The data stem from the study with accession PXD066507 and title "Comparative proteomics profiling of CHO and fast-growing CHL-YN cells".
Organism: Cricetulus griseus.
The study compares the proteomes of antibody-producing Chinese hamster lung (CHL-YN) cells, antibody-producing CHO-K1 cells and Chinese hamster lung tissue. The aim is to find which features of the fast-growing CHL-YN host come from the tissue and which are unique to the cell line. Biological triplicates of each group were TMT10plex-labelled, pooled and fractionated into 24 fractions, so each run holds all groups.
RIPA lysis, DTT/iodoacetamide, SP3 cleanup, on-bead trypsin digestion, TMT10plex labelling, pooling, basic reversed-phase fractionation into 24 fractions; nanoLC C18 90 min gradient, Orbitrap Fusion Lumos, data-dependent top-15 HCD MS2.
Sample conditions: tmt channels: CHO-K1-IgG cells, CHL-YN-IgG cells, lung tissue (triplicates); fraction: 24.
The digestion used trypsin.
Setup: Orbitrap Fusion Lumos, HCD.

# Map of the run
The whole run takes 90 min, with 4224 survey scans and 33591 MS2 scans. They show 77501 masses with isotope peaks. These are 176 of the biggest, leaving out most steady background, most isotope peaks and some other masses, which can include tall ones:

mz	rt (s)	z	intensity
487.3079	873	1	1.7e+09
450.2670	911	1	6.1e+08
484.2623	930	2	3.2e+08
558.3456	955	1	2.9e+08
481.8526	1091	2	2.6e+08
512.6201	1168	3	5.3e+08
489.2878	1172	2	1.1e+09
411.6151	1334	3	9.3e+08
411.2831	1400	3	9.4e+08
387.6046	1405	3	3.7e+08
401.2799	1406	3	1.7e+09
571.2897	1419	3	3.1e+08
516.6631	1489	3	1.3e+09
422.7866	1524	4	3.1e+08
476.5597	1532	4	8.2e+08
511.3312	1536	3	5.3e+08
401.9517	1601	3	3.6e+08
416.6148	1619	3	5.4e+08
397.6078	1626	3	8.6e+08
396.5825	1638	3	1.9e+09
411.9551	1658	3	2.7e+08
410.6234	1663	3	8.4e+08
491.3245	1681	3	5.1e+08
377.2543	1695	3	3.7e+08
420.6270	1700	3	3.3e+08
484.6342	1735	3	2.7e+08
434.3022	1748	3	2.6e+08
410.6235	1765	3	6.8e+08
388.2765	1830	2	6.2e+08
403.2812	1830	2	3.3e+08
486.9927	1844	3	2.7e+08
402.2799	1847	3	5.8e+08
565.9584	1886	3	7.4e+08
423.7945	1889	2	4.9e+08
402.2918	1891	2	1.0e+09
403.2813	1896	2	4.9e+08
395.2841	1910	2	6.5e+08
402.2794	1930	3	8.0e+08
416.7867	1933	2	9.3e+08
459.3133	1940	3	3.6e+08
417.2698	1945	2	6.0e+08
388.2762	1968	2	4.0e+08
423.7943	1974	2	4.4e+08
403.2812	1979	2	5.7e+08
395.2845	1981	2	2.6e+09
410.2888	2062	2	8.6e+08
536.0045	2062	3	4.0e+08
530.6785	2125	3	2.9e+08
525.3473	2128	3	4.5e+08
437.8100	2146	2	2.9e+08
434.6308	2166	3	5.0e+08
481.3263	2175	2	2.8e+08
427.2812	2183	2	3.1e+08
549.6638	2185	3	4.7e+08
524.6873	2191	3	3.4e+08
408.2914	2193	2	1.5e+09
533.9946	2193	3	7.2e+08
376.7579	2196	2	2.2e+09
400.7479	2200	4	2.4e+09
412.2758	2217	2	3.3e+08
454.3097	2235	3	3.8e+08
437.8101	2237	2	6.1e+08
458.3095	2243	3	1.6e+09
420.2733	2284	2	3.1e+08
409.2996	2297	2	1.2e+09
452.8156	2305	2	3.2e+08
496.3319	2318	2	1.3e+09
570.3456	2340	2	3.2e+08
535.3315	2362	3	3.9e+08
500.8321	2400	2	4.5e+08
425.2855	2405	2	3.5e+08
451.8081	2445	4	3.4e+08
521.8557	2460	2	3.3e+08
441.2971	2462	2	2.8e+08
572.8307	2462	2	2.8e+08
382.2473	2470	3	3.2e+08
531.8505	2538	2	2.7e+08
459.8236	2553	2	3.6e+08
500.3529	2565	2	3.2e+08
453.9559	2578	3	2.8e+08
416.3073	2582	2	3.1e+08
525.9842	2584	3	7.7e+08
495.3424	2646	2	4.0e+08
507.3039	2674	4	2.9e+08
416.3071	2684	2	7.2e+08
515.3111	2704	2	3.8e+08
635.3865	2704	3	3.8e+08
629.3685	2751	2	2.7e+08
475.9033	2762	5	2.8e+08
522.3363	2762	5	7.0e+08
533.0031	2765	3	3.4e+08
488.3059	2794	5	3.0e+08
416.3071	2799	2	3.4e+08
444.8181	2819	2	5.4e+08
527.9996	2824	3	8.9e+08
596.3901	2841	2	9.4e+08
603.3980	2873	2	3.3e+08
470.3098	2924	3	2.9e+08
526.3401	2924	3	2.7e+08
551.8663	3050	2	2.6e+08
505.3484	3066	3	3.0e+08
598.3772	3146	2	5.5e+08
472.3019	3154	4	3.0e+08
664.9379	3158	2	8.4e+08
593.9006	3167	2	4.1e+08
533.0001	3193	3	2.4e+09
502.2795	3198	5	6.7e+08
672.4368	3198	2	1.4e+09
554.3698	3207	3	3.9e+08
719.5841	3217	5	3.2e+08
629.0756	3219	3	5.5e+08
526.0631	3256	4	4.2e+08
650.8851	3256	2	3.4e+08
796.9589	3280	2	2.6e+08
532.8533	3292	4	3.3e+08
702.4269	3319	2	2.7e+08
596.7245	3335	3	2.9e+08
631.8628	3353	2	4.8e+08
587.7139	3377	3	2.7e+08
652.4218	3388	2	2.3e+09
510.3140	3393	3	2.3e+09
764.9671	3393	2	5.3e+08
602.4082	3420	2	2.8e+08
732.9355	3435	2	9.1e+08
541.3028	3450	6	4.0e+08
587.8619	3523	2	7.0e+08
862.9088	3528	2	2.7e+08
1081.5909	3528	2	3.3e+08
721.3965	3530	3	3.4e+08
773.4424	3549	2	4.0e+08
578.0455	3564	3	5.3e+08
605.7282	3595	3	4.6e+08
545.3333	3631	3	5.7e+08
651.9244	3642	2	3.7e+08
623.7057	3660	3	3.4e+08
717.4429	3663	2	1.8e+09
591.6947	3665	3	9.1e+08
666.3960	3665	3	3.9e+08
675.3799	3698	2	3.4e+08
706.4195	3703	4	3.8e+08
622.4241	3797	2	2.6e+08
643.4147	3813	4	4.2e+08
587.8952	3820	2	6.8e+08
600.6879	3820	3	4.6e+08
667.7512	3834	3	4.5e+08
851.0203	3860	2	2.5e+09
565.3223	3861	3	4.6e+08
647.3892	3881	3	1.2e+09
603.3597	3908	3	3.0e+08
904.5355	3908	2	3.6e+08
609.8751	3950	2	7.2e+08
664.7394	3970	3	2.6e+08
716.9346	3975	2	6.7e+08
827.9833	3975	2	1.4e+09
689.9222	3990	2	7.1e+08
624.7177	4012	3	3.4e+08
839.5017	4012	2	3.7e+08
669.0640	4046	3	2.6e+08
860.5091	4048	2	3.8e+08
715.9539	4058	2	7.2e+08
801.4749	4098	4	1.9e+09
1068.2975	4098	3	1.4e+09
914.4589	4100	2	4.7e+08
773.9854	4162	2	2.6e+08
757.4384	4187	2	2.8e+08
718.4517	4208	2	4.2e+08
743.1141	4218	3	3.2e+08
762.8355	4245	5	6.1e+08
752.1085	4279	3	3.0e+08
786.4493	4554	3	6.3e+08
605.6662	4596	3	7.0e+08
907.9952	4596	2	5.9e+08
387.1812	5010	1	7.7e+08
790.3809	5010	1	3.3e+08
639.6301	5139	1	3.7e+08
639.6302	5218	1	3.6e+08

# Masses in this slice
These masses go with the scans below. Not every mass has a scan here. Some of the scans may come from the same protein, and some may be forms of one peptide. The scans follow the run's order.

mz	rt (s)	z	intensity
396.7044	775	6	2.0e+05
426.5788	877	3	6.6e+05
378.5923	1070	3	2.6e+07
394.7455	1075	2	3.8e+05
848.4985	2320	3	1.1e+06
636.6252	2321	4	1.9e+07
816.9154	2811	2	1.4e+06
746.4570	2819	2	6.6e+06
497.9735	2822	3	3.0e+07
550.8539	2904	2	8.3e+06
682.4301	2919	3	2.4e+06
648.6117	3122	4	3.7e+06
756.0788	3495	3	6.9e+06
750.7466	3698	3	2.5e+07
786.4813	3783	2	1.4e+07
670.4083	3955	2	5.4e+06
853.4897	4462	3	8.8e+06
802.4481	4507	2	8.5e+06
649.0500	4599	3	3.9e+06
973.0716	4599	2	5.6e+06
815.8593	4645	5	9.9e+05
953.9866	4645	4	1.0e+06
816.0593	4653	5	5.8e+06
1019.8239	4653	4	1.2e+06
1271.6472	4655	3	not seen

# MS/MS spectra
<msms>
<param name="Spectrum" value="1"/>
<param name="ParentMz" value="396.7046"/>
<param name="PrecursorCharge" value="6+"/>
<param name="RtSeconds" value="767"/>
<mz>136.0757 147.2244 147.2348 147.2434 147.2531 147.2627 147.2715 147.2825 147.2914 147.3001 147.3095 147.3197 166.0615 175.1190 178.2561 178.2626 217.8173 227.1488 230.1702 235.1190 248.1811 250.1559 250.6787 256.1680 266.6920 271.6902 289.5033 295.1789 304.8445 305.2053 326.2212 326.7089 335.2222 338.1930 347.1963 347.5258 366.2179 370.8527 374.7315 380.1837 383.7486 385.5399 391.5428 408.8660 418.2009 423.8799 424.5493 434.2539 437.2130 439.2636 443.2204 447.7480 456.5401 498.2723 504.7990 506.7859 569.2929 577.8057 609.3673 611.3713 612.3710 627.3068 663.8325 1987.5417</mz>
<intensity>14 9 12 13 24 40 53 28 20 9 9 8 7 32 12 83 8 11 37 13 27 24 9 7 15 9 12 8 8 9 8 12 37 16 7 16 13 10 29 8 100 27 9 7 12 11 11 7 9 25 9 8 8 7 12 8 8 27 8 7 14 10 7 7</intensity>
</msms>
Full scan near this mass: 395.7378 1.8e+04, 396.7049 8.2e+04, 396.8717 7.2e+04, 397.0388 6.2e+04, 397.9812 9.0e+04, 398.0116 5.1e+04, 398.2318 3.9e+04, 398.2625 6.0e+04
Fragment assignments: nothing assigned
Candidate: unidentified

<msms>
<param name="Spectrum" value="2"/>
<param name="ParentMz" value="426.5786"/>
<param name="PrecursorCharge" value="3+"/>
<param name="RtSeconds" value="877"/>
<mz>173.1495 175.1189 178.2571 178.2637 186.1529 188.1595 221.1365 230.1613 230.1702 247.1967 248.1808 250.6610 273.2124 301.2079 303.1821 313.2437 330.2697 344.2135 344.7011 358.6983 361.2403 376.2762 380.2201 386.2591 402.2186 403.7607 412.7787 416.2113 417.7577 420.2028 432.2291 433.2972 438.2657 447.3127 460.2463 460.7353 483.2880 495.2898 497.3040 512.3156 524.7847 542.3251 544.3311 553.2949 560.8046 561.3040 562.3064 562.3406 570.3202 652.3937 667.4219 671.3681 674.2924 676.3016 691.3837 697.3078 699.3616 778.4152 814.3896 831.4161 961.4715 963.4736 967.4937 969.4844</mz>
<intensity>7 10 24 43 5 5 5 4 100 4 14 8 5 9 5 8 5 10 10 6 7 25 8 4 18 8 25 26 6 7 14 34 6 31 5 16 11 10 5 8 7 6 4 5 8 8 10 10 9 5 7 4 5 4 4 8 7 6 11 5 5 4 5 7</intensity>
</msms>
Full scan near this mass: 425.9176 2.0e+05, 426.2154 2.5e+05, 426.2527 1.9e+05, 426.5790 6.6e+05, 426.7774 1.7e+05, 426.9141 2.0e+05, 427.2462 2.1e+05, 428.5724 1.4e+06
Fragment assignments: 376.28 is y1 +K[TMT6plex], 447.31 is y2 +A, 562.34 is y3 +D, 691.38 is y4 +E, 778.42 is y5 +S, 344.21 is b1 +[TMT6plex]-N, 250.66 is b2^2 +R, 358.70 is b4^2 +SE, 831.42 is b5 +D, 416.21 is b5^2, 544.33 is y3-H2O, 483.29 is b2-NH3, 570.32 is b3-NH3, 699.36 is b4-NH3, 814.39 is b5-NH3, 230.17 is whole tag
Candidate: [TMT6plex]-NRSEDAK[TMT6plex]
Est. probability: 98%
From: non-specific serine/threonine protein kinase (Wnk1, A0A9J7JQZ1)

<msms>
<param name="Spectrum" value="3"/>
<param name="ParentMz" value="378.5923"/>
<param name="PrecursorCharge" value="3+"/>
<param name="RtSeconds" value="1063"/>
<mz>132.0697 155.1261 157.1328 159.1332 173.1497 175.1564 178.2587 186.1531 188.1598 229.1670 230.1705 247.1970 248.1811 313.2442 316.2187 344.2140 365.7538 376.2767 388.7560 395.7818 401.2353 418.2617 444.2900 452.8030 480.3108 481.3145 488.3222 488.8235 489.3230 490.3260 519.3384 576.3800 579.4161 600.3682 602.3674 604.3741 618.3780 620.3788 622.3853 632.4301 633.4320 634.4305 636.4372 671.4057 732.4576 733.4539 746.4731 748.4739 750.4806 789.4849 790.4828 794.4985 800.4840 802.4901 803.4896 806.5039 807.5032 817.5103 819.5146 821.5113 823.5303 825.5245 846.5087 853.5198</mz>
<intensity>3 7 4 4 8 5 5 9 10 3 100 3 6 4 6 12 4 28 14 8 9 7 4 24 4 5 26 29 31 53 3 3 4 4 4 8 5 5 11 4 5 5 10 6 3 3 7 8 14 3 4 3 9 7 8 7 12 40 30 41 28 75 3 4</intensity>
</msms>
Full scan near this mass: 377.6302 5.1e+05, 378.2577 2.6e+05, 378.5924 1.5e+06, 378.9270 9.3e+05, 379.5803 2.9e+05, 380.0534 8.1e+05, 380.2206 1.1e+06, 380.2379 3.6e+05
Fragment assignments: nothing assigned
Candidate: none found

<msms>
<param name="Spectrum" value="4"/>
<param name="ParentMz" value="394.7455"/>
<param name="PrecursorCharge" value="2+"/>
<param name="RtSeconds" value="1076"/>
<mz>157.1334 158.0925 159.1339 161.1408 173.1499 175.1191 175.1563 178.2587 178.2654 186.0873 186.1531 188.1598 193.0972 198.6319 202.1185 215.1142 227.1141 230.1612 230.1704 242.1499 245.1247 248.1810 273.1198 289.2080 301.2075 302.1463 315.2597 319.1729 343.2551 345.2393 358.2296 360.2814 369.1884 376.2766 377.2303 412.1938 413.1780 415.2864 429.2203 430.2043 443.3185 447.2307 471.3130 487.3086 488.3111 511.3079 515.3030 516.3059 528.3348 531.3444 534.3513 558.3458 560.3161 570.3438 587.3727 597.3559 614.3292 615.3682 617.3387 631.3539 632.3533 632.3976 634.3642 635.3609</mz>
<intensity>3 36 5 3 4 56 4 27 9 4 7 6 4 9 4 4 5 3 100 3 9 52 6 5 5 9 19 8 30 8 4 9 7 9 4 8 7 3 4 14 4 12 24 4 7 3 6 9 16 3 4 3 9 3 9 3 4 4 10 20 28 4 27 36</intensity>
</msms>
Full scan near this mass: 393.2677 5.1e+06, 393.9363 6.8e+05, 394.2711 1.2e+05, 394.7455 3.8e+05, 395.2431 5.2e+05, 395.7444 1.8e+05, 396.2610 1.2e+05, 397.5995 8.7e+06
Fragment assignments: nothing assigned
Candidate: unknown

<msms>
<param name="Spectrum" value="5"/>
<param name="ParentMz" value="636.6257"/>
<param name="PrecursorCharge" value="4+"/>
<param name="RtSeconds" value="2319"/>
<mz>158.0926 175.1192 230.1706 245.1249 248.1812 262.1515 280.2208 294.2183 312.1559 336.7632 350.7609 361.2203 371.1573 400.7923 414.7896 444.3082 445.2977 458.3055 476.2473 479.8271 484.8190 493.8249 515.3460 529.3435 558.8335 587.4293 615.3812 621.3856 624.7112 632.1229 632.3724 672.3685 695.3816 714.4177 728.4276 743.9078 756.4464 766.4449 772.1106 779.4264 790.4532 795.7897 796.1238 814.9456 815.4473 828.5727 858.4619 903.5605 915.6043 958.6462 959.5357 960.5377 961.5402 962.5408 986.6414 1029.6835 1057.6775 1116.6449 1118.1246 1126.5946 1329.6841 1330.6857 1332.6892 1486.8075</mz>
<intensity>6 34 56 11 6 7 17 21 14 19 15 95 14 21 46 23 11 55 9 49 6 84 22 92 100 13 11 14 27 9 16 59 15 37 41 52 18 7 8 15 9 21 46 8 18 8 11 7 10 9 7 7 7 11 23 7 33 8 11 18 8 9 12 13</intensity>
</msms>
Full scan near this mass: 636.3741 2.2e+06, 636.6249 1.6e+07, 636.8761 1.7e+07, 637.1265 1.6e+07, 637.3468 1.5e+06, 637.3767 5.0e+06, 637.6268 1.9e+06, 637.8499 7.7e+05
Fragment assignments: 175.12 is y1 +R, 262.15 is y2 +S, 361.22 is y3 +V, 476.25 is y4 +D, 672.37 is y6 +PV, 558.83 is y8^2 +SK[TMT6plex], 695.38 is y11^2 +SAD, 1486.81 is y12 +P, 743.91 is y12^2, 779.43 is y13^2 +A, 814.95 is y14^2 +A, 858.46 is y15^2 +S, 587.43 is b1 +[TMT6plex]-K[TMT6plex], 294.22 is b1^2, 350.76 is b2^2 +L, 828.57 is b3 +Q, 414.79 is b3^2, 915.60 is b4 +S, 458.31 is b4^2, 986.64 is b5 +A, 493.82 is b5^2, 1057.68 is b6 +A, 529.34 is b6^2, 621.39 is b8^2 +PS, 714.42 is b10^2 +AD, 624.71 is b12^3 +SK[TMT6plex], 728.43 is b15^3 +PVD, 790.45 is b17^3 +VS, 158.09 is y1-NH3, 245.12 is y2-NH3, 484.82 is b5-H2O^2, 958.65 is a5, 1029.68 is a6, 632.12 is precursor-H2O^4, 632.37 is precursor-NH3^4, 312.16 is int PVD, 371.16 is int PSAD, 445.30 is int SK[TMT6plex], 815.45 is int PSADSK[TMT6plex], 230.17 is whole tag
Candidate: [TMT6plex]-K[TMT6plex]LQSAAPSADSK[TMT6plex]PVDVSR
Est. probability: 99%
From: Aminoacyl tRNA synthase complex-interacting multifunctional protein 1 (AIMP1, O54873)

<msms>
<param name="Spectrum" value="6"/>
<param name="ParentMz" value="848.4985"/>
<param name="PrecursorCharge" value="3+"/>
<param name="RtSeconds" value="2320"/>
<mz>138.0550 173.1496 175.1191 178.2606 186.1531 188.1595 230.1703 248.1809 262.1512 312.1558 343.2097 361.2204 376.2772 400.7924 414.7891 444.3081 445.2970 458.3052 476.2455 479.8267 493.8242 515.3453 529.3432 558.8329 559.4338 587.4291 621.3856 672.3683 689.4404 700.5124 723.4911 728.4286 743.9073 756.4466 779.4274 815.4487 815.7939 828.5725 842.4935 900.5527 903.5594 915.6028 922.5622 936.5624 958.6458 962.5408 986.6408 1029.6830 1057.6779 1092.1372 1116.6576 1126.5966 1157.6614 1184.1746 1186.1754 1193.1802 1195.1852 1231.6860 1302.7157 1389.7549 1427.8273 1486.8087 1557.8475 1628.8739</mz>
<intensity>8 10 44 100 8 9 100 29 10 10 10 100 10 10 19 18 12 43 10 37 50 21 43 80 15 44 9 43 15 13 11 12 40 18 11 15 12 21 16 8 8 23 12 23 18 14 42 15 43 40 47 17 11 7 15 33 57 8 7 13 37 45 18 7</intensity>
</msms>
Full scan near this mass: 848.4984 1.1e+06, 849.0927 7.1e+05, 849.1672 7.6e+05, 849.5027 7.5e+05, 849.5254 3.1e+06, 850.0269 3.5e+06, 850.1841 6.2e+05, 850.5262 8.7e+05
Same neutral mass as scan 5, at another charge and at about the same time. Recurring here: scan 5's y2, y3, y4, y6, y8^2, y12, y12^2 and y13^2.
Fragment assignments: 175.12 is y1 +R, 262.15 is y2 +S, 361.22 is y3 +V, 476.25 is y4 +D, 672.37 is y6 +PV, 1116.66 is y8 +SK[TMT6plex], 558.83 is y8^2, 1231.69 is y9 +D, 1302.72 is y10 +A, 1389.75 is y11 +S, 1486.81 is y12 +P, 743.91 is y12^2, 1557.85 is y13 +A, 779.43 is y13^2, 1628.87 is y14 +A, 587.43 is b1 +[TMT6plex]-K[TMT6plex], 700.51 is b2 +L, 828.57 is b3 +Q, 414.79 is b3^2, 915.60 is b4 +S, 458.31 is b4^2, 986.64 is b5 +A, 493.82 is b5^2, 1057.68 is b6 +A, 529.34 is b6^2, 621.39 is b8^2 +PS, 1427.83 is b10 +AD, 936.56 is b12^2 +SK[TMT6plex], 1092.14 is b15^2 +PVD, 343.21 is y3-H2O, 559.43 is a1, 958.65 is a5, 1029.68 is a6, 842.49 is precursor-H2O^3, 312.16 is int PVD, 445.30 is int SK[TMT6plex], 815.45 is int PSADSK[TMT6plex], 230.17 is whole tag
Candidate: [TMT6plex]-K[TMT6plex]LQSAAPSADSK[TMT6plex]PVDVSR
Est. probability: 99%
From: Aminoacyl tRNA synthase complex-interacting multifunctional protein 1 (AIMP1, O54873)

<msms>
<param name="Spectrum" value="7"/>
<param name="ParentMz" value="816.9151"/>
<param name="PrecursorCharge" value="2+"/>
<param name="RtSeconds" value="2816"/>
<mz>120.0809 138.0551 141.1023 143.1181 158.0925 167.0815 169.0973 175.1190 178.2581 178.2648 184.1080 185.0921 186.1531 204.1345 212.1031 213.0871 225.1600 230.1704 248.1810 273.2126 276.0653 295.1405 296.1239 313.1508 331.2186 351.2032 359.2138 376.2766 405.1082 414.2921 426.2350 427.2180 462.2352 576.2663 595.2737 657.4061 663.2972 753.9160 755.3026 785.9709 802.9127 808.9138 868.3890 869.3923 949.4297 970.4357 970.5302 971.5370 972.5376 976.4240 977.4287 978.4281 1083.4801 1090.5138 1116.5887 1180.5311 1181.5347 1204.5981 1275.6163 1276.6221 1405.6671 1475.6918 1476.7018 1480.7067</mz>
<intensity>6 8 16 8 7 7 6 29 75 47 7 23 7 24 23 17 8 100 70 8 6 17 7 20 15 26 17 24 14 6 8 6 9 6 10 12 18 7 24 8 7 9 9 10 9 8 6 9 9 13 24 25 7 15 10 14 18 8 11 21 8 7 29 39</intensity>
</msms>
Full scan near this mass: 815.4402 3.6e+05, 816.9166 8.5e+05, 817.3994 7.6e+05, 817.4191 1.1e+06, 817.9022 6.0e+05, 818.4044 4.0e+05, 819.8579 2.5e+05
Fragment assignments: 175.12 is y1 +R, 657.41 is y5, 970.53 is y8 +PSE, 359.21 is b1 +[TMT6plex]-E, 576.27 is b3 +C[Carbamidomethyl]G, 663.30 is b4 +S, 976.42 is b7 +PSE, 158.09 is y1-NH3, 331.22 is a1, 230.17 is whole tag
Candidate: [TMT6plex]-EC[Carbamidomethyl]GSPSELLQQR
Est. probability: 90%
From: Multidrug resistance-associated protein 1 (Abcc1, A0A9J7EZT7)

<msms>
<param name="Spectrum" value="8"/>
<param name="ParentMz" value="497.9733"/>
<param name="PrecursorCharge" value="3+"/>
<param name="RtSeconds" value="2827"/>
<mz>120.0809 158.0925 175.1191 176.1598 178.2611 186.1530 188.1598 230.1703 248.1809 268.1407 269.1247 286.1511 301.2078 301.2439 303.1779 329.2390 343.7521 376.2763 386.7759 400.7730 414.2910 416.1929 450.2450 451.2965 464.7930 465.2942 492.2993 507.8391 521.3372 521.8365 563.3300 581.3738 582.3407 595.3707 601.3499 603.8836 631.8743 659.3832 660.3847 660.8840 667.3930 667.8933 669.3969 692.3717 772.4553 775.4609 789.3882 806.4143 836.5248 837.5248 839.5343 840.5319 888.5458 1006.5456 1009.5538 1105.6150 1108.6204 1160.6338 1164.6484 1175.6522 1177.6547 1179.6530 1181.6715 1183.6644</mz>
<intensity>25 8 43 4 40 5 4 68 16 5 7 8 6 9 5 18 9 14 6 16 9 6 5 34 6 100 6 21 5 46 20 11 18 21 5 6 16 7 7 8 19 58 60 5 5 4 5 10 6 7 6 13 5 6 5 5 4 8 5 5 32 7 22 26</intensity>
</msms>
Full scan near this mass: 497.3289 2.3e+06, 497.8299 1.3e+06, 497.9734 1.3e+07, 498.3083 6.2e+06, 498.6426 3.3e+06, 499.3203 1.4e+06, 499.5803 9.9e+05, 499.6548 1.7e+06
Fragment assignments: 175.12 is y1 +R, 303.18 is y2 +Q, 450.25 is y3 +F, 563.33 is y4 +L, 692.37 is y5 +E, 806.41 is y6 +N, 582.34 is y7^2 +K[TMT6plex], 329.24 is b1 +[TMT6plex]-V, 343.75 is b2^2 +K[TMT6plex], 400.77 is b3^2 +N, 465.29 is b4^2 +E, 521.84 is b5^2 +L, 595.37 is b6^2 +F, 158.09 is y1-NH3, 286.15 is y2-NH3, 789.39 is y6-NH3, 301.24 is a1, 492.30 is precursor-NH3^3, 601.35 is int K[TMT6plex]NE, 120.08 is imm(F), 230.17 is whole tag
Candidate: [TMT6plex]-VK[TMT6plex]NELFQR
Est. probability: 99%
From: Hydroxyacyl-coenzyme A dehydrogenase, mitochondrial (Hadh, A0A9J7F9H9)

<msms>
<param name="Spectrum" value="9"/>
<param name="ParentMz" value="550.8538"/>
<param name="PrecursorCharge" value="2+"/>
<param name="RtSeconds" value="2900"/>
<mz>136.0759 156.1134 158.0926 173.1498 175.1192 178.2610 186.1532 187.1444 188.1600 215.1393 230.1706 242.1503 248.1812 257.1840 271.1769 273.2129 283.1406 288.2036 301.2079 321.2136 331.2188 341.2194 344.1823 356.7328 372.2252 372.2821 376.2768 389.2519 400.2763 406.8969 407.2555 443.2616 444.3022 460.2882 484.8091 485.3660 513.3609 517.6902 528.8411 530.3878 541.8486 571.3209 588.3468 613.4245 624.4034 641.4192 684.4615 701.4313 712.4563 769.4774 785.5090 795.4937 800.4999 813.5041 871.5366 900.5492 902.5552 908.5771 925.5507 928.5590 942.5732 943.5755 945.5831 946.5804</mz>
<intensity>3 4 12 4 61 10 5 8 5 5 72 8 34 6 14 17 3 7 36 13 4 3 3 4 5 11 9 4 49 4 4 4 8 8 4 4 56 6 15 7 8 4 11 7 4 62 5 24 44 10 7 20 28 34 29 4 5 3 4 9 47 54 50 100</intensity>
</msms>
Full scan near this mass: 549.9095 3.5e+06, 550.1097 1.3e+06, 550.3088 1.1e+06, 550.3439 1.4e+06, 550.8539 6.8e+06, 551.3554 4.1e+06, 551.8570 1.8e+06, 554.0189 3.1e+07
Fragment assignments: 175.12 is y1 +R, 288.20 is y2 +L, 389.25 is y3 +T, 460.29 is y4 +A, 588.35 is y5 +Q, 701.43 is y6 +L, 800.50 is y7 +V, 301.21 is b1 +[TMT6plex]-A, 400.28 is b2 +V, 513.36 is b3 +L, 641.42 is b4 +Q, 712.46 is b5 +A, 813.50 is b6 +T, 158.09 is y1-NH3, 271.18 is y2-NH3, 372.23 is y3-NH3, 443.26 is y4-NH3, 571.32 is y5-NH3, 795.49 is b6-H2O, 908.58 is b7-H2O, 273.21 is a1, 372.28 is a2, 485.37 is a3, 613.42 is a4, 684.46 is a5, 785.51 is a6, 541.85 is precursor-H2O^2, 187.14 is int TL-CO, 215.14 is int TL, 242.15 is int LQ, 341.22 is int VLQ, 230.17 is whole tag
Candidate: [TMT6plex]-AVLQATLR
Est. probability: 99%
From: Aminoacyl tRNA synthase complex-interacting multifunctional protein 1 (AIMP1, O54873)

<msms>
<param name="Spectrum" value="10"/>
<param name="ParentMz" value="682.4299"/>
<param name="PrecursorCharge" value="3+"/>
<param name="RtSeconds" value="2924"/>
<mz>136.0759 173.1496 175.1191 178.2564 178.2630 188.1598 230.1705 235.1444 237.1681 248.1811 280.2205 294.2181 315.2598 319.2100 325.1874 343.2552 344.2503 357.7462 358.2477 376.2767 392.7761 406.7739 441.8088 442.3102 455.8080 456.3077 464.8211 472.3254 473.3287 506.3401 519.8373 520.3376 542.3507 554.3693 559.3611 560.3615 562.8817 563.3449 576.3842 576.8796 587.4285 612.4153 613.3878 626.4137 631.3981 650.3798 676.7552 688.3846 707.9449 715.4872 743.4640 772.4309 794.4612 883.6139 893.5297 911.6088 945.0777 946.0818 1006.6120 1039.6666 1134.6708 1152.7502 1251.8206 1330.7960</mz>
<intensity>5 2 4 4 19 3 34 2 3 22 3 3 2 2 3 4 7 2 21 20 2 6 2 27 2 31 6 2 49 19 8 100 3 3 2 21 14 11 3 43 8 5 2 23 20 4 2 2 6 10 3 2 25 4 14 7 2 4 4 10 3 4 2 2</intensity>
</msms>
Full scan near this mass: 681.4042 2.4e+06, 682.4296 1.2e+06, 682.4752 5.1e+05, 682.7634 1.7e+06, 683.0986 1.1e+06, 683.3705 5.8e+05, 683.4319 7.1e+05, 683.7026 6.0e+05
Fragment assignments: 376.28 is y1 +K[TMT6plex], 473.33 is y2 +P, 237.17 is y2^2, 560.36 is y3 +S, 631.40 is y4 +A, 794.46 is y5 +Y, 893.53 is y6 +V, 1006.61 is y7 +I, 1134.67 is y8 +Q, 1330.80 is y10 +PV, 587.43 is b1 +[TMT6plex]-K[TMT6plex], 294.22 is b1^2, 715.49 is b2 +Q, 358.25 is b2^2, 406.77 is b3^2 +P, 911.61 is b4 +V, 456.31 is b4^2, 1039.67 is b5 +Q, 520.34 is b5^2, 1152.75 is b6 +I, 576.88 is b6^2, 1251.82 is b7 +V, 626.41 is b7^2, 707.94 is b8^2 +Y, 743.46 is b9^2 +A, 542.35 is y3-H2O, 613.39 is y4-H2O, 883.61 is a4, 676.76 is precursor-NH3^3, 325.19 is int QPV, 136.08 is imm(Y), 230.17 is whole tag
Candidate: [TMT6plex]-K[TMT6plex]QPVQIVYASPK[TMT6plex]
Est. probability: 99%
From: Multidrug resistance-associated protein 1 (Abcc1, A0A9J7EZT7)

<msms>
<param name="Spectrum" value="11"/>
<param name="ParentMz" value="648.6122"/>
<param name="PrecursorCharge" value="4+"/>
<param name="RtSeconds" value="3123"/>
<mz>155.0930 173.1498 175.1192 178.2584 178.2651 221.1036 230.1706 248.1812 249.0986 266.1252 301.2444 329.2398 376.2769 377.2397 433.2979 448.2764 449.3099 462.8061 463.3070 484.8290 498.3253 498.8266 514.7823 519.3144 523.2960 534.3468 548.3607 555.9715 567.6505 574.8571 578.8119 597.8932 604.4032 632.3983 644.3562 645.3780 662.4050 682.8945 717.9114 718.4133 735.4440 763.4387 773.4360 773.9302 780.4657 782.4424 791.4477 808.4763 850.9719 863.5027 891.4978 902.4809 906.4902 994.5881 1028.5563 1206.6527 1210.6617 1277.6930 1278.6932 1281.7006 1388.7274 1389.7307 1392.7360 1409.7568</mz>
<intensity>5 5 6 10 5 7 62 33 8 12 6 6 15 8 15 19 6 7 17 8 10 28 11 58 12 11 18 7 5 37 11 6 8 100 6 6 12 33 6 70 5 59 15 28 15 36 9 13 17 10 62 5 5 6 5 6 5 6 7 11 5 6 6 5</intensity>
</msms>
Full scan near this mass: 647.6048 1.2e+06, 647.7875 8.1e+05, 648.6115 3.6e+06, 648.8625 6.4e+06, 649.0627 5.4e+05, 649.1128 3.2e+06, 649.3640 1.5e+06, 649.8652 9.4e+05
Fragment assignments: 376.28 is y1 +K[TMT6plex], 433.30 is y2 +G, 534.35 is y3 +T, 662.41 is y4 +Q, 791.45 is y5 +E, 574.86 is y6^2 +K[TMT6plex], 682.89 is y8^2 +TD, 718.41 is y9^2 +A, 782.44 is y10^2 +Q, 850.97 is y11^2 +H, 567.65 is y11^3, 377.24 is b1 +[TMT6plex]-F, 448.28 is b2 +A, 519.31 is b3 +A, 632.40 is b4 +L, 763.44 is b5 +M, 891.50 is b6 +Q, 1028.56 is b7 +H, 514.78 is b7^2, 578.81 is b8^2 +Q, 645.38 is y4-NH3, 773.44 is y5-H2O, 773.93 is y10-NH3^2, 906.49 is y12-NH3^2, 604.40 is a4, 735.44 is a5, 863.50 is a6, 644.36 is precursor-NH3^4, 266.13 is int QH, 230.17 is whole tag
Candidate: [TMT6plex]-FAALMQHQATDK[TMT6plex]EQTGK[TMT6plex]
Est. probability: 99%
From: Lariat debranching enzyme (Dbr1, A0A9J7JNW7)

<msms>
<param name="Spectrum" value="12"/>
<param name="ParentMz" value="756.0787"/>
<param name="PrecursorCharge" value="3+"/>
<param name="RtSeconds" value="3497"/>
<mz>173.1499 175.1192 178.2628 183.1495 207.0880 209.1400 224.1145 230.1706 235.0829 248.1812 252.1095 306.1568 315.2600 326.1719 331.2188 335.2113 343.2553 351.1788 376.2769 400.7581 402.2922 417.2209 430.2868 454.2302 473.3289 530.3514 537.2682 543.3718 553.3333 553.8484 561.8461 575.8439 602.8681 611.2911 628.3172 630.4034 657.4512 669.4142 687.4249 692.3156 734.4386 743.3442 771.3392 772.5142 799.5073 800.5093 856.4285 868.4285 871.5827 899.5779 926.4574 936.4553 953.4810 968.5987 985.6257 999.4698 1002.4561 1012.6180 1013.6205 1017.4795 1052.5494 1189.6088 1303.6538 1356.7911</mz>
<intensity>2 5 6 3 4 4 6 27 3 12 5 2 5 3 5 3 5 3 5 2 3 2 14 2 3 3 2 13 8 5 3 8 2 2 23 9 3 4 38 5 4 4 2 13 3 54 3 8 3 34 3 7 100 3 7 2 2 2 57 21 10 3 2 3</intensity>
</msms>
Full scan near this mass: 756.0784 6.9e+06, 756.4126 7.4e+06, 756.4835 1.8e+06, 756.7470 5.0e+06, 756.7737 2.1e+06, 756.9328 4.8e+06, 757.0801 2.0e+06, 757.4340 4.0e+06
Fragment assignments: 175.12 is y1 +R, 417.22 is y3 +QN, 692.32 is y5 +QM[Oxidation], 1017.48 is y8 +PLD, 331.22 is b1 +[TMT6plex]-T, 430.29 is b2 +V, 543.37 is b3 +I, 630.40 is b4 +S, 687.42 is b5 +G, 800.51 is b6 +L, 899.58 is b7 +V, 1013.62 is b8 +N, 575.84 is b9^2 +H, 628.32 is y5-CH4SO, 743.34 is y6-CH4SO, 856.43 is y7-CH4SO, 953.48 is y8-CH4SO, 999.47 is y8-H2O, 1052.55 is y9-CH4SO, 1189.61 is y10-CH4SO, 1303.65 is y11-CH4SO, 669.41 is b5-H2O, 402.29 is a2, 772.51 is a6, 871.58 is a7, 985.63 is a8, 224.11 is int NH-CO, 252.11 is int NH, 326.17 is int PLD, 351.18 is int VNH, 454.23 is int PLDQ, 230.17 is whole tag
Candidate: [TMT6plex]-TVISGLVNHVPLDQM[Oxidation]QNR
Est. probability: 99%
From: Aminoacyl tRNA synthase complex-interacting multifunctional protein 1 (AIMP1, O54873)

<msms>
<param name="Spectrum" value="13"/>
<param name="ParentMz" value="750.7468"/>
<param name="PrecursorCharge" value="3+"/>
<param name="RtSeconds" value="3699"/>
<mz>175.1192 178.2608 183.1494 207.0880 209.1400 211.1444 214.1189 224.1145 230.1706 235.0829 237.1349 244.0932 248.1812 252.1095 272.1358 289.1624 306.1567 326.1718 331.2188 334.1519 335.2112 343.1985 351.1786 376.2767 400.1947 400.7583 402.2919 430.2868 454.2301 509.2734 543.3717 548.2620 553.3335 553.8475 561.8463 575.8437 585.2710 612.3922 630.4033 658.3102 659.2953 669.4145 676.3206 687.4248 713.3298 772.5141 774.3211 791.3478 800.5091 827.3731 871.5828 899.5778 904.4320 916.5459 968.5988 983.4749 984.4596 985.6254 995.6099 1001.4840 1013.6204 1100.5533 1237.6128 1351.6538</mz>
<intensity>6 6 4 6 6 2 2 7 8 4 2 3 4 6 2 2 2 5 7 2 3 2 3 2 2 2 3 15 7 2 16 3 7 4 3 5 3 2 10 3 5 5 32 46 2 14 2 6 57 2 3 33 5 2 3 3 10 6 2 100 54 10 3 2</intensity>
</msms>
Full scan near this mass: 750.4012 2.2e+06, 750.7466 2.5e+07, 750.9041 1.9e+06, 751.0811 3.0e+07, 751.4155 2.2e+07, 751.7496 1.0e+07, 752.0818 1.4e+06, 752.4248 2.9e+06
Compared with scan 12, this peptide measures about 16.00 Da lighter. Recurring here: that scan's b3, b4, b5, b6, b7, b8, b9^2 and y1. Shifted by that mass: scan 12's y5 to 676.32, y8 to 1001.48.
Fragment assignments: 175.12 is y1 +R, 289.16 is y2 +N, 548.26 is y4 +MQ, 676.32 is y5 +Q, 791.35 is y6 +D, 904.43 is y7 +L, 1001.48 is y8 +P, 1100.55 is y9 +V, 1237.61 is y10 +H, 1351.65 is y11 +N, 331.22 is b1 +[TMT6plex]-T, 430.29 is b2 +V, 543.37 is b3 +I, 630.40 is b4 +S, 687.42 is b5 +G, 800.51 is b6 +L, 899.58 is b7 +V, 1013.62 is b8 +N, 575.84 is b9^2 +H, 272.14 is y2-NH3, 400.19 is y3-NH3, 659.30 is y5-NH3, 774.32 is y6-NH3, 983.47 is y8-H2O, 984.46 is y8-NH3, 612.39 is b4-H2O, 669.41 is b5-H2O, 995.61 is b8-H2O, 402.29 is a2, 772.51 is a6, 871.58 is a7, 985.63 is a8, 183.15 is int PL-CO, 209.14 is int HV-CO, 211.14 is int PL, 214.12 is int VN, 224.11 is int NH-CO, 237.13 is int HV, 244.09 is int DQ, 252.11 is int NH, 326.17 is int PLD, 351.18 is int VNH, 454.23 is int PLDQ, 585.27 is int PLDQM, 713.33 is int PLDQMQ, 230.17 is whole tag
Candidate: [TMT6plex]-TVISGLVNHVPLDQMQNR
Est. probability: 99%
From: Aminoacyl tRNA synthase complex-interacting multifunctional protein 1 (AIMP1, O54873)

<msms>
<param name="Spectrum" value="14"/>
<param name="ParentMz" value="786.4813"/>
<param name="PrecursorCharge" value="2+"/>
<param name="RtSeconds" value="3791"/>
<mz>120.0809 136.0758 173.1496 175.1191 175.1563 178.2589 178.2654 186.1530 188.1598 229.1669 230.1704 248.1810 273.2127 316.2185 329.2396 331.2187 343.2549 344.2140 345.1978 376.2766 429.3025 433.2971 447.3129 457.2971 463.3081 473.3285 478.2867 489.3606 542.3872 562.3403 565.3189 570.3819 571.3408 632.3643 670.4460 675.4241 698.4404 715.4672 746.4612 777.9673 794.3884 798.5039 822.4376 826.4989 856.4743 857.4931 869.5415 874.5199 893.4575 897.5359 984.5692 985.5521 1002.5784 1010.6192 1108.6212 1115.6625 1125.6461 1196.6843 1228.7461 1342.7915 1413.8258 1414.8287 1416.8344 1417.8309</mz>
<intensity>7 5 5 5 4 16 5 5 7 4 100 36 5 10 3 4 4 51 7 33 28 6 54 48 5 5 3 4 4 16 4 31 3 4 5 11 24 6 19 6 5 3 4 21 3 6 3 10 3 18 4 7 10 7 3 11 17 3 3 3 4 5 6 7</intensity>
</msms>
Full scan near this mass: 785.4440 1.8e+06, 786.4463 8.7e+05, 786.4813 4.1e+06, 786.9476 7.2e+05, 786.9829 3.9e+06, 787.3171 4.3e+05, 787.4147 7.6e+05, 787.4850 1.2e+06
Fragment assignments: 376.28 is y1 +K[TMT6plex], 447.31 is y2 +A, 562.34 is y3 +D, 675.42 is y4 +I, 746.46 is y5 +A, 874.52 is y6 +Q, 1002.58 is y7 +Q, 1115.66 is y8 +I, 1228.75 is y9 +I, 344.21 is b1 +[TMT6plex]-N, 457.30 is b2 +I, 570.38 is b3 +I, 698.44 is b4 +Q, 826.50 is b5 +Q, 897.54 is b6 +A, 1010.62 is b7 +I, 1125.65 is b8 +D, 1196.68 is b9 +A, 857.49 is y6-NH3, 984.57 is y7-H2O, 985.55 is y7-NH3, 1108.62 is b8-NH3, 316.22 is a1, 429.30 is a2, 542.39 is a3, 670.45 is a4, 798.50 is a5, 869.54 is a6, 777.97 is precursor-NH3^2, 230.17 is whole tag
Candidate: [TMT6plex]-NIIQQAIDAK[TMT6plex]
Est. probability: 99%
From: DnaJ homolog subfamily C member 9 (Dnajc9, A0A8C2LBF6)

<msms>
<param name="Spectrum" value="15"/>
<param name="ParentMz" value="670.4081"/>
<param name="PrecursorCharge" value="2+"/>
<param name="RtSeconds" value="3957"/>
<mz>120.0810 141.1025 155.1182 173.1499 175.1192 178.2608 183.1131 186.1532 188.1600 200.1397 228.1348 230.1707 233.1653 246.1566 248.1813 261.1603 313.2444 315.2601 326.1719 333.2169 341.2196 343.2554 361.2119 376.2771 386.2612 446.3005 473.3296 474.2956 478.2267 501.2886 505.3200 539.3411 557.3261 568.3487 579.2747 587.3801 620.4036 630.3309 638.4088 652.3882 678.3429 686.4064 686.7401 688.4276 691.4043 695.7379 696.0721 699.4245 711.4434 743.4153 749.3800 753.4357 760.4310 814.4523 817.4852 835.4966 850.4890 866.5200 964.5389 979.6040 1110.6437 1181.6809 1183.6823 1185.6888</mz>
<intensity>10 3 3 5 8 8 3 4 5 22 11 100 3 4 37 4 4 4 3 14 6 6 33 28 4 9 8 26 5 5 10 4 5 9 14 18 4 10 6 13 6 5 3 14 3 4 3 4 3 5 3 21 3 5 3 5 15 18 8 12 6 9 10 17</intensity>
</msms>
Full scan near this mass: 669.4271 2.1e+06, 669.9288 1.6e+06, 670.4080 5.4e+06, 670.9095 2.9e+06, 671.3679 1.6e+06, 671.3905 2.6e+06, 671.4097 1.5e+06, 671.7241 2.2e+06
Fragment assignments: 376.28 is y1 +K[TMT6plex], 505.32 is y2 +E, 652.39 is y3 +F, 753.44 is y4 +T, 866.52 is y5 +L, 979.60 is y6 +I, 361.21 is b1 +[TMT6plex]-M, 474.30 is b2 +I, 587.38 is b3 +L, 688.43 is b4 +T, 835.50 is b5 +F, 964.54 is b6 +E, 817.49 is b5-H2O, 333.22 is a1, 446.30 is a2, 120.08 is imm(F), 230.17 is whole tag
Candidate: [TMT6plex]-MILTFEK[TMT6plex]
Est. probability: 99%
From: Beta-catenin-like protein 1 (Ctnnbl1, G3GXY1)

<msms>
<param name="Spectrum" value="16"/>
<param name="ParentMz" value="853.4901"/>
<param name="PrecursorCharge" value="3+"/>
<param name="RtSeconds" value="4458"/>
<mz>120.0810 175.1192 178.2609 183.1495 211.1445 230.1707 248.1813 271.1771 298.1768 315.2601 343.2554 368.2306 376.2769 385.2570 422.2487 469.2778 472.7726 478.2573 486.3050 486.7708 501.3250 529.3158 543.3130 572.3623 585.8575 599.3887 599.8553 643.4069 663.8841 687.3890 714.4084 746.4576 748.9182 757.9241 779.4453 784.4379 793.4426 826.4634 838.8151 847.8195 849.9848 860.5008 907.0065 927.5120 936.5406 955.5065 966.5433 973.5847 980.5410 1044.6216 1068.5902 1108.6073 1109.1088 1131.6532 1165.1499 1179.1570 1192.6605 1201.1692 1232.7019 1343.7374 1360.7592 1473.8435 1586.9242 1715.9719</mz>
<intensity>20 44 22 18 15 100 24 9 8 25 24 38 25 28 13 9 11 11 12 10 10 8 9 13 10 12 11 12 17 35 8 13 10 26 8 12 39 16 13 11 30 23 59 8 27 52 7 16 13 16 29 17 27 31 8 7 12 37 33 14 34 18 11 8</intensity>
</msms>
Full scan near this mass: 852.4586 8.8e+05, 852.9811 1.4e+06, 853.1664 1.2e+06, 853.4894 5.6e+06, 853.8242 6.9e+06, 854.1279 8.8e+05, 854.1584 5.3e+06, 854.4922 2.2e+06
Fragment assignments: 175.12 is y1 +R, 385.26 is y3 +PL, 486.31 is y4 +T, 599.39 is y5 +L, 746.46 is y6 +F, 860.50 is y7 +N, 973.58 is y8 +L, 1044.62 is y9 +A, 1131.65 is y10 +S, 1232.70 is y11 +T, 1360.76 is y12 +Q, 1473.84 is y13 +I, 1586.92 is y14 +L, 1715.97 is y15 +E, 936.54 is y16^2 +R, 1108.61 is y20^2, 343.26 is b1 +[TMT6plex]-I, 501.33 is b3 +GT, 572.36 is b4 +A, 687.39 is b5 +D, 422.25 is b6^2 +R, 486.77 is b7^2 +E, 543.31 is b8^2 +L, 599.86 is b9^2 +I, 663.88 is b10^2 +Q, 714.41 is b11^2 +T, 757.92 is b12^2 +S, 793.44 is b13^2 +A, 849.98 is b14^2 +L, 907.01 is b15^2 +N, 980.54 is b16^2 +F, 271.18 is y2-NH3, 368.23 is y3-NH3, 469.28 is y4-NH3, 1343.74 is y12-NH3, 826.46 is b6-NH3, 955.51 is b7-NH3, 478.26 is b7-NH3^2, 1068.59 is b8-NH3, 748.92 is b12-H2O^2, 784.44 is b13-H2O^2, 315.26 is a1, 847.82 is precursor-NH3^3, 183.15 is int PL-CO, 211.14 is int PL, 120.08 is imm(F), 230.17 is whole tag, 1109.11 is y20^2 M+1
Candidate: [TMT6plex]-IGTADRELIQTSALNFLTPLR
Est. probability: 99%
From: Endophilin-B1 (Sh3glb1, A0A9J7FA70)

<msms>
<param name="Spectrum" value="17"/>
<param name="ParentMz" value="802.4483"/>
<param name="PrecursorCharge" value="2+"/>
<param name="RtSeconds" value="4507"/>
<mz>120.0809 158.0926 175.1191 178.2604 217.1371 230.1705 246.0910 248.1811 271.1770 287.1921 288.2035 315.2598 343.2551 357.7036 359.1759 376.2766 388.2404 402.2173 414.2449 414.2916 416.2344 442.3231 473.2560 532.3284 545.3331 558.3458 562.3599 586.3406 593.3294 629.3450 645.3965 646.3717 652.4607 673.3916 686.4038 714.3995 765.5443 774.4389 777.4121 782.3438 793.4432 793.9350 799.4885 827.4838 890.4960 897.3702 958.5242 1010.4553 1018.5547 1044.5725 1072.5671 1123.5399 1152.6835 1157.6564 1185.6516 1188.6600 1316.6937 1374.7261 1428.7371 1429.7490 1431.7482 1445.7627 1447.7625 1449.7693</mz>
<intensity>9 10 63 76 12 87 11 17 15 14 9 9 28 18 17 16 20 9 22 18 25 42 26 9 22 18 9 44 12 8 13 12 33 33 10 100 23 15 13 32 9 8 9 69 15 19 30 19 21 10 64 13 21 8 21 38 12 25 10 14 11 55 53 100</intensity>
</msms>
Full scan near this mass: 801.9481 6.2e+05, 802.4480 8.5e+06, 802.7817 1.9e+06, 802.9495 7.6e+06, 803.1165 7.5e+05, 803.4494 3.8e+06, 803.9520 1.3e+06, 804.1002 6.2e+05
Fragment assignments: 175.12 is y1 +R, 288.20 is y2 +L, 532.33 is y4 +LM, 646.37 is y5 +N, 777.41 is y6 +M, 890.50 is y7 +L, 1018.55 is y8 +Q, 1188.66 is y10 +GL, 287.19 is b1 +[TMT6plex]-G, 416.23 is b2 +E, 473.26 is b3 +G, 586.34 is b4 +L, 714.40 is b5 +Q, 827.48 is b6 +L, 958.52 is b7 +M, 1072.57 is b8 +N, 1185.65 is b9 +L, 1316.69 is b10 +M, 158.09 is y1-NH3, 271.18 is y2-NH3, 402.22 is y3-NH3, 629.35 is y5-NH3, 388.24 is a2, 558.35 is a4, 686.40 is a5, 799.49 is a6, 1044.57 is a8, 1157.66 is a9, 793.44 is precursor-H2O^2, 793.94 is precursor-NH3^2, 246.09 is int MN, 359.18 is int LMN, 230.17 is whole tag
Candidate: [TMT6plex]-GEGLQLMNLMLR
Est. probability: 99%
From: Beta-catenin-like protein 1 (Ctnnbl1, G3GXY1)

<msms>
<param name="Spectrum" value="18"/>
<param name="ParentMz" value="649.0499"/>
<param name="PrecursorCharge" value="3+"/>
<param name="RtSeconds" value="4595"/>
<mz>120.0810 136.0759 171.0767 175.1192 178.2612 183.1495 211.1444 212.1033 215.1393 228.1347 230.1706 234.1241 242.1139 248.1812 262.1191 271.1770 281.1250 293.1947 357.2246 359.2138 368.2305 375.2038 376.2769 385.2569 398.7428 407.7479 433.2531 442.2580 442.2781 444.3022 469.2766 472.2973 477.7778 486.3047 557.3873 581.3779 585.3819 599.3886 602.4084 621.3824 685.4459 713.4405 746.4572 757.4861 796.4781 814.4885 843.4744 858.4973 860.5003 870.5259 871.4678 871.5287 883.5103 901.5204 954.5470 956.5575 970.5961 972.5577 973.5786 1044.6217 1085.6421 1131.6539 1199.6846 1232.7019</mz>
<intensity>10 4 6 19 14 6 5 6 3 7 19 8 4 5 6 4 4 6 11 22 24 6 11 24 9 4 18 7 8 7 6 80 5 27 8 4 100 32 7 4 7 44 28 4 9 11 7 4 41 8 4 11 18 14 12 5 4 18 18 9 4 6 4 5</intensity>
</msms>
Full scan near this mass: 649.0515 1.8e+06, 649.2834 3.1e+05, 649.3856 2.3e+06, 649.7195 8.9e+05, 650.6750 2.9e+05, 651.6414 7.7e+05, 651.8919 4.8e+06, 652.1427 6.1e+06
Compared with scan 16, the neutral mass is about 613.32 Da lighter. The peaks in common include that scan's y4, y5, y6, y7, y8, y9, y10 and y11.
Fragment assignments: 175.12 is y1 +R, 385.26 is y3 +PL, 486.30 is y4 +T, 599.39 is y5 +L, 746.46 is y6 +F, 860.50 is y7 +N, 973.58 is y8 +L, 1044.62 is y9 +A, 1131.65 is y10 +S, 1232.70 is y11 +T, 359.21 is b1 +[TMT6plex]-E, 472.30 is b2 +L, 585.38 is b3 +I, 713.44 is b4 +Q, 814.49 is b5 +T, 901.52 is b6 +S, 972.56 is b7 +A, 1085.64 is b8 +L, 1199.68 is b9 +N, 271.18 is y2-NH3, 368.23 is y3-NH3, 469.28 is y4-NH3, 581.38 is y5-H2O, 843.47 is y7-NH3, 956.56 is y8-NH3, 796.48 is b5-H2O, 883.51 is b6-H2O, 954.55 is b7-H2O, 444.30 is a2, 557.39 is a3, 685.45 is a4, 183.15 is int PL-CO, 211.14 is int PL, 215.14 is int LT, 228.13 is int LN, 234.12 is int NF-CO, 262.12 is int NF, 375.20 is int LNF, 120.08 is imm(F), 230.17 is whole tag
Candidate: [TMT6plex]-ELIQTSALNFLTPLR
Est. probability: 99%
From: Endophilin-B1 (Sh3glb1, A0A9J7FA70)

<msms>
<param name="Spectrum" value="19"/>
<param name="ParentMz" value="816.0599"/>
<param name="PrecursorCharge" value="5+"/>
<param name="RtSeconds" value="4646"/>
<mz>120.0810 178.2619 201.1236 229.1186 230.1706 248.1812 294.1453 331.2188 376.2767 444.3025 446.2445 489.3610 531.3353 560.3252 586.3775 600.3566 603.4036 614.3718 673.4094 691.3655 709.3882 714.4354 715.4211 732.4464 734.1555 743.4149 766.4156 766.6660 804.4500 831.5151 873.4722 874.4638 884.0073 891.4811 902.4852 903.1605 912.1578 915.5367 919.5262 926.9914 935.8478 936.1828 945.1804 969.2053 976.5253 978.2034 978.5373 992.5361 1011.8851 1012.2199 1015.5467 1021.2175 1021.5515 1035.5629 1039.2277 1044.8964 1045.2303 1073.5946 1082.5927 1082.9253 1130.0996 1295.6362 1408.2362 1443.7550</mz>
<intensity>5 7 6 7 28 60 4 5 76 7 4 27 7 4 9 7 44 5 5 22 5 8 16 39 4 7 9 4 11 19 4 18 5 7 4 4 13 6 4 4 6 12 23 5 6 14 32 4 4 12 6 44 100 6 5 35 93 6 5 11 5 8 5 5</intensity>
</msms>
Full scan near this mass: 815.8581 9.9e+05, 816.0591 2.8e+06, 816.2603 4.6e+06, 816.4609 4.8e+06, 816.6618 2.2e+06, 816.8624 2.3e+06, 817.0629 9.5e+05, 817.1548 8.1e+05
Fragment assignments: 376.28 is y1 +K[TMT6plex], 331.22 is b1 +[TMT6plex]-T, 444.30 is b2 +L, 531.34 is b3 +S, 691.37 is b4 +C[Carbamidomethyl], 804.45 is b5 +L, 891.48 is b6 +S, 992.54 is b7 +T, 1295.64 is b10 +STD, 1443.76 is b26^2, 586.38 is y6-NH3^2, 873.47 is b6-H2O, 230.17 is whole tag
Candidate: [TMT6plex]-TLSC[Carbamidomethyl]LSTSTDAASVVHSTDLVVEAIVENLK[TMT6plex]VK[TMT6plex] with an M+2 precursor
Est. probability: 90%
From: Hydroxyacyl-coenzyme A dehydrogenase, mitochondrial (Hadh, A0A9J7F9H9)

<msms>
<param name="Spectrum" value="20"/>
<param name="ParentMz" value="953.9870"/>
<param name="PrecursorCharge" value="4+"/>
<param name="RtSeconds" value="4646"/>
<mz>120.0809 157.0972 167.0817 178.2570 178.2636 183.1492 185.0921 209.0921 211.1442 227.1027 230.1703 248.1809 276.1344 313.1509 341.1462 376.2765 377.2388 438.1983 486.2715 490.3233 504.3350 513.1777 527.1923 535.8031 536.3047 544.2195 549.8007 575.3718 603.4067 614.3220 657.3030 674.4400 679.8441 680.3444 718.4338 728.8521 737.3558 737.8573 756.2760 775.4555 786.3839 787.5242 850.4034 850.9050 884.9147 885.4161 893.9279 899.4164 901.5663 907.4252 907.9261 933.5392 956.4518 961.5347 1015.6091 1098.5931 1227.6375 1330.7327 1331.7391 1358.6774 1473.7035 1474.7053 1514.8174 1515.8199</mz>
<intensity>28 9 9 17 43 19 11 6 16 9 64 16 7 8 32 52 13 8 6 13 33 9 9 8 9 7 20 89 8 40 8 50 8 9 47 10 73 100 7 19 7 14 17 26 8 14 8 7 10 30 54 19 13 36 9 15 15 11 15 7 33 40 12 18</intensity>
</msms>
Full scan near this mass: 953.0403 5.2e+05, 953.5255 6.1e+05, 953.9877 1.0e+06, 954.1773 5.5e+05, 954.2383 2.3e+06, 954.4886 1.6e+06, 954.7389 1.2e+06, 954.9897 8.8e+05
Fragment assignments: 376.28 is y1 +K[TMT6plex], 504.34 is y2 +Q, 575.37 is y3 +A, 674.44 is y4 +V, 787.52 is y5 +L, 901.57 is y6 +N, 1015.61 is y7 +N, 1330.73 is y10 +PSM, 1514.82 is y12 +PS, 377.24 is b1 +[TMT6plex]-F, 490.32 is b2 +I, 603.41 is b3 +L, 718.43 is b4 +D, 775.46 is b5 +G, 961.53 is b6 +W, 1098.59 is b7 +H, 549.80 is b7^2, 1227.64 is b8 +E, 614.32 is b8^2, 1358.68 is b9 +M, 679.84 is b9^2, 1473.70 is b10 +D, 737.36 is b10^2, 850.40 is b12^2 +PE, 907.43 is b13^2 +N, 933.54 is a6, 157.10 is int PS-CO, 167.08 is int PS-H2O, 183.15 is int PL-CO, 185.09 is int PS, 209.09 is int PE-H2O, 211.14 is int PL, 227.10 is int PE, 276.13 is int FQ, 313.15 is int QPS, 341.15 is int PEN, 438.20 is int PENP, 486.27 is int PLFQ, 513.18 is int HEMD, 544.22 is int PSMNN, 657.30 is int PSMNNL, 120.08 is imm(F), 230.17 is whole tag, 680.34 is b9^2 M+1, 737.86 is b10^2 M+1, 850.91 is b12^2 M+1, 907.93 is b13^2 M+1, 1331.74 is y10 M+1, 1474.71 is b10 M+1, 1515.82 is y12 M+1
Candidate: [TMT6plex]-FILDGWHEMDPENPLFQPSPSMNNLVAQK[TMT6plex]
Est. probability: 99%
From: Hydroxyacyl-coenzyme A dehydrogenase, mitochondrial (Hadh, A0A9J7F9H9)

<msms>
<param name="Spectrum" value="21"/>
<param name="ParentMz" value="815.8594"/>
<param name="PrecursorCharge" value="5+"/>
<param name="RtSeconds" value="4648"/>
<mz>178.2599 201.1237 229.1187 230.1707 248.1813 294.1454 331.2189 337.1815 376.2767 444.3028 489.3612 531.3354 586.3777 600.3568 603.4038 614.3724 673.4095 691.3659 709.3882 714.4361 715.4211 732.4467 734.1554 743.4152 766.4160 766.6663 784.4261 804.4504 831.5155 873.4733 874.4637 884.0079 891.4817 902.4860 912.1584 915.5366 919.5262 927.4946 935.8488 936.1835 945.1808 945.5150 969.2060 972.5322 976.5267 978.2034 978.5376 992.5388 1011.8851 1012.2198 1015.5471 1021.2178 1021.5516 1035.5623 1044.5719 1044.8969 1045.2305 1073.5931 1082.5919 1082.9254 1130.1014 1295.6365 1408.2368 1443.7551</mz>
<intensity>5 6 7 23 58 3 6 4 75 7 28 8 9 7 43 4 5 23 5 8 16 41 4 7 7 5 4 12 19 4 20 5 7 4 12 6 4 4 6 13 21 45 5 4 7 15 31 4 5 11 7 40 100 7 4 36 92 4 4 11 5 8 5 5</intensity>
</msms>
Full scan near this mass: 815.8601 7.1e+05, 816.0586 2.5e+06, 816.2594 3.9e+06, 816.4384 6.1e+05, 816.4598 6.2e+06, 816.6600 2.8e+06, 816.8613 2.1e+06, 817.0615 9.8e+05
Fragment assignments: 376.28 is y1 +K[TMT6plex], 331.22 is b1 +[TMT6plex]-T, 444.30 is b2 +L, 531.34 is b3 +S, 691.37 is b4 +C[Carbamidomethyl], 804.45 is b5 +L, 891.48 is b6 +S, 992.54 is b7 +T, 1295.64 is b10 +STD, 1443.76 is b26^2, 586.38 is y6-NH3^2, 873.47 is b6-H2O, 230.17 is whole tag
Candidate: [TMT6plex]-TLSC[Carbamidomethyl]LSTSTDAASVVHSTDLVVEAIVENLK[TMT6plex]VK[TMT6plex] with an M+1 precursor
Est. probability: 90%
From: Hydroxyacyl-coenzyme A dehydrogenase, mitochondrial (Hadh, A0A9J7F9H9)

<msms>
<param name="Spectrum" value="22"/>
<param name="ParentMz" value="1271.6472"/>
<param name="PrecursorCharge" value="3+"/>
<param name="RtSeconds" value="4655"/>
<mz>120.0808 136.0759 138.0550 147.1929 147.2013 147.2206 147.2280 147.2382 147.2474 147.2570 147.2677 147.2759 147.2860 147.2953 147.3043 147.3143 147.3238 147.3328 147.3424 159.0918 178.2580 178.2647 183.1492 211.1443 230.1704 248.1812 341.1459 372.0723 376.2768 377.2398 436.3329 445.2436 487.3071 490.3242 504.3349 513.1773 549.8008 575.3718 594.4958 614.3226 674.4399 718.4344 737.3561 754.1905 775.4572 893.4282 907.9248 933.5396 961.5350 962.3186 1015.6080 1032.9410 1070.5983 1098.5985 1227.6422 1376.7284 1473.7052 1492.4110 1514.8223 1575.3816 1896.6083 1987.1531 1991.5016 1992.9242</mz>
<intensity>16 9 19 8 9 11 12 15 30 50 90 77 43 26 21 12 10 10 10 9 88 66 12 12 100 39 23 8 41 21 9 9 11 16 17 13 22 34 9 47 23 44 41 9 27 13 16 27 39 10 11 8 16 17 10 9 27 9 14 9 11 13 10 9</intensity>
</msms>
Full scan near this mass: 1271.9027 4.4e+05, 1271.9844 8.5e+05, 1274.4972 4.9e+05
Same neutral mass as scan 20, in a different charge state and at about the same time. The peaks in common include that scan's b10, b10^2, y1, y2, y3, y4, y7 and y12.
Fragment assignments: 376.28 is y1 +K[TMT6plex], 504.33 is y2 +Q, 575.37 is y3 +A, 674.44 is y4 +V, 1015.61 is y7 +NNL, 1514.82 is y12, 377.24 is b1 +[TMT6plex]-F, 490.32 is b2 +I, 718.43 is b4 +LD, 775.46 is b5 +G, 961.54 is b6 +W, 1098.60 is b7 +H, 549.80 is b7^2, 1227.64 is b8 +E, 614.32 is b8^2, 1473.71 is b10 +MD, 737.36 is b10^2, 487.31 is y2-NH3, 933.54 is a6, 1070.60 is a7, 341.15 is int PEN, 513.18 is int HEMD, 120.08 is imm(F), 159.09 is imm(W), 230.17 is whole tag
Candidate: [TMT6plex]-FILDGWHEMDPENPLFQPSPSMNNLVAQK[TMT6plex]
Est. probability: 99%
From: Hydroxyacyl-coenzyme A dehydrogenase, mitochondrial (Hadh, A0A9J7F9H9)

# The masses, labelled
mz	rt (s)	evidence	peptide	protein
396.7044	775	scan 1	unlabelled	-
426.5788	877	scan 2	[TMT6plex]-NRSEDAK[TMT6plex]	Wnk1
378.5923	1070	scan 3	unlabelled	-
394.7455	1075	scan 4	unlabelled	-
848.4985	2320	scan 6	[TMT6plex]-K[TMT6plex]LQSAAPSADSK[TMT6plex]PVDVSR	AIMP1
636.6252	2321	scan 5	[TMT6plex]-K[TMT6plex]LQSAAPSADSK[TMT6plex]PVDVSR	AIMP1
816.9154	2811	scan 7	[TMT6plex]-EC[Carbamidomethyl]GSPSELLQQR	Abcc1
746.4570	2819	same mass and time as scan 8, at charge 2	[TMT6plex]-VK[TMT6plex]NELFQR	Hadh
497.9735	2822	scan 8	[TMT6plex]-VK[TMT6plex]NELFQR	Hadh
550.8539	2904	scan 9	[TMT6plex]-AVLQATLR	AIMP1
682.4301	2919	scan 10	[TMT6plex]-K[TMT6plex]QPVQIVYASPK[TMT6plex]	Abcc1
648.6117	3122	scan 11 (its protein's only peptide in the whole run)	[TMT6plex]-FAALMQHQATDK[TMT6plex]EQTGK[TMT6plex]	Dbr1 (rests on one peptide)
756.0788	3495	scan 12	[TMT6plex]-TVISGLVNHVPLDQM[Oxidation]QNR	AIMP1
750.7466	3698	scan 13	[TMT6plex]-TVISGLVNHVPLDQMQNR	AIMP1
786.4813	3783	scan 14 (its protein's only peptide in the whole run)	[TMT6plex]-NIIQQAIDAK[TMT6plex]	Dnajc9 (rests on one peptide)
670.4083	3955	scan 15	[TMT6plex]-MILTFEK[TMT6plex]	Ctnnbl1
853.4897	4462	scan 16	[TMT6plex]-IGTADRELIQTSALNFLTPLR	Sh3glb1
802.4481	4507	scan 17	[TMT6plex]-GEGLQLMNLMLR	Ctnnbl1
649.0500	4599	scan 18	[TMT6plex]-ELIQTSALNFLTPLR	Sh3glb1
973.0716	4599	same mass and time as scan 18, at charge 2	[TMT6plex]-ELIQTSALNFLTPLR	Sh3glb1
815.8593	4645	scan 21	[TMT6plex]-TLSC[Carbamidomethyl]LSTSTDAASVVHSTDLVVEAIVENLK[TMT6plex]VK[TMT6plex] with an M+1 precursor	Hadh
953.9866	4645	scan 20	[TMT6plex]-FILDGWHEMDPENPLFQPSPSMNNLVAQK[TMT6plex]	Hadh
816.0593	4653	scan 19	[TMT6plex]-TLSC[Carbamidomethyl]LSTSTDAASVVHSTDLVVEAIVENLK[TMT6plex]VK[TMT6plex] with an M+2 precursor	Hadh
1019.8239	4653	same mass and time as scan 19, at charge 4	[TMT6plex]-TLSC[Carbamidomethyl]LSTSTDAASVVHSTDLVVEAIVENLK[TMT6plex]VK[TMT6plex] with an M+2 precursor	Hadh
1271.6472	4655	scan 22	[TMT6plex]-FILDGWHEMDPENPLFQPSPSMNNLVAQK[TMT6plex]	Hadh

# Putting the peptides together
- Scans 5, 6, 9, 12 and 13: 3 peptides of Aminoacyl tRNA synthase complex-interacting multifunctional protein 1 (AIMP1, O54873). These scans cover residues 82-89, 184-201 and 235-252 of its 359 residues.
- Scans 7 and 10: 2 peptides of Multidrug resistance-associated protein 1 (Abcc1, A0A9J7EZT7). These scans cover residues 297-308 and 1530-1541 of its 1554 residues.
- Scans 8, 19, 20, 21 and 22: 3 peptides of Hydroxyacyl-coenzyme A dehydrogenase, mitochondrial (Hadh, A0A9J7F9H9). These scans cover residues 96-133 and 272-300 of its 314 residues.
- Scans 15 and 17: 2 peptides of Beta-catenin-like protein 1 (Ctnnbl1, G3GXY1). These scans cover residues 85-91 and 333-344 of its 563 residues.
- Scans 16 and 18: 2 peptides of Endophilin-B1 (Sh3glb1, A0A9J7FA70). These scans cover residues 128-148 of its 365 residues.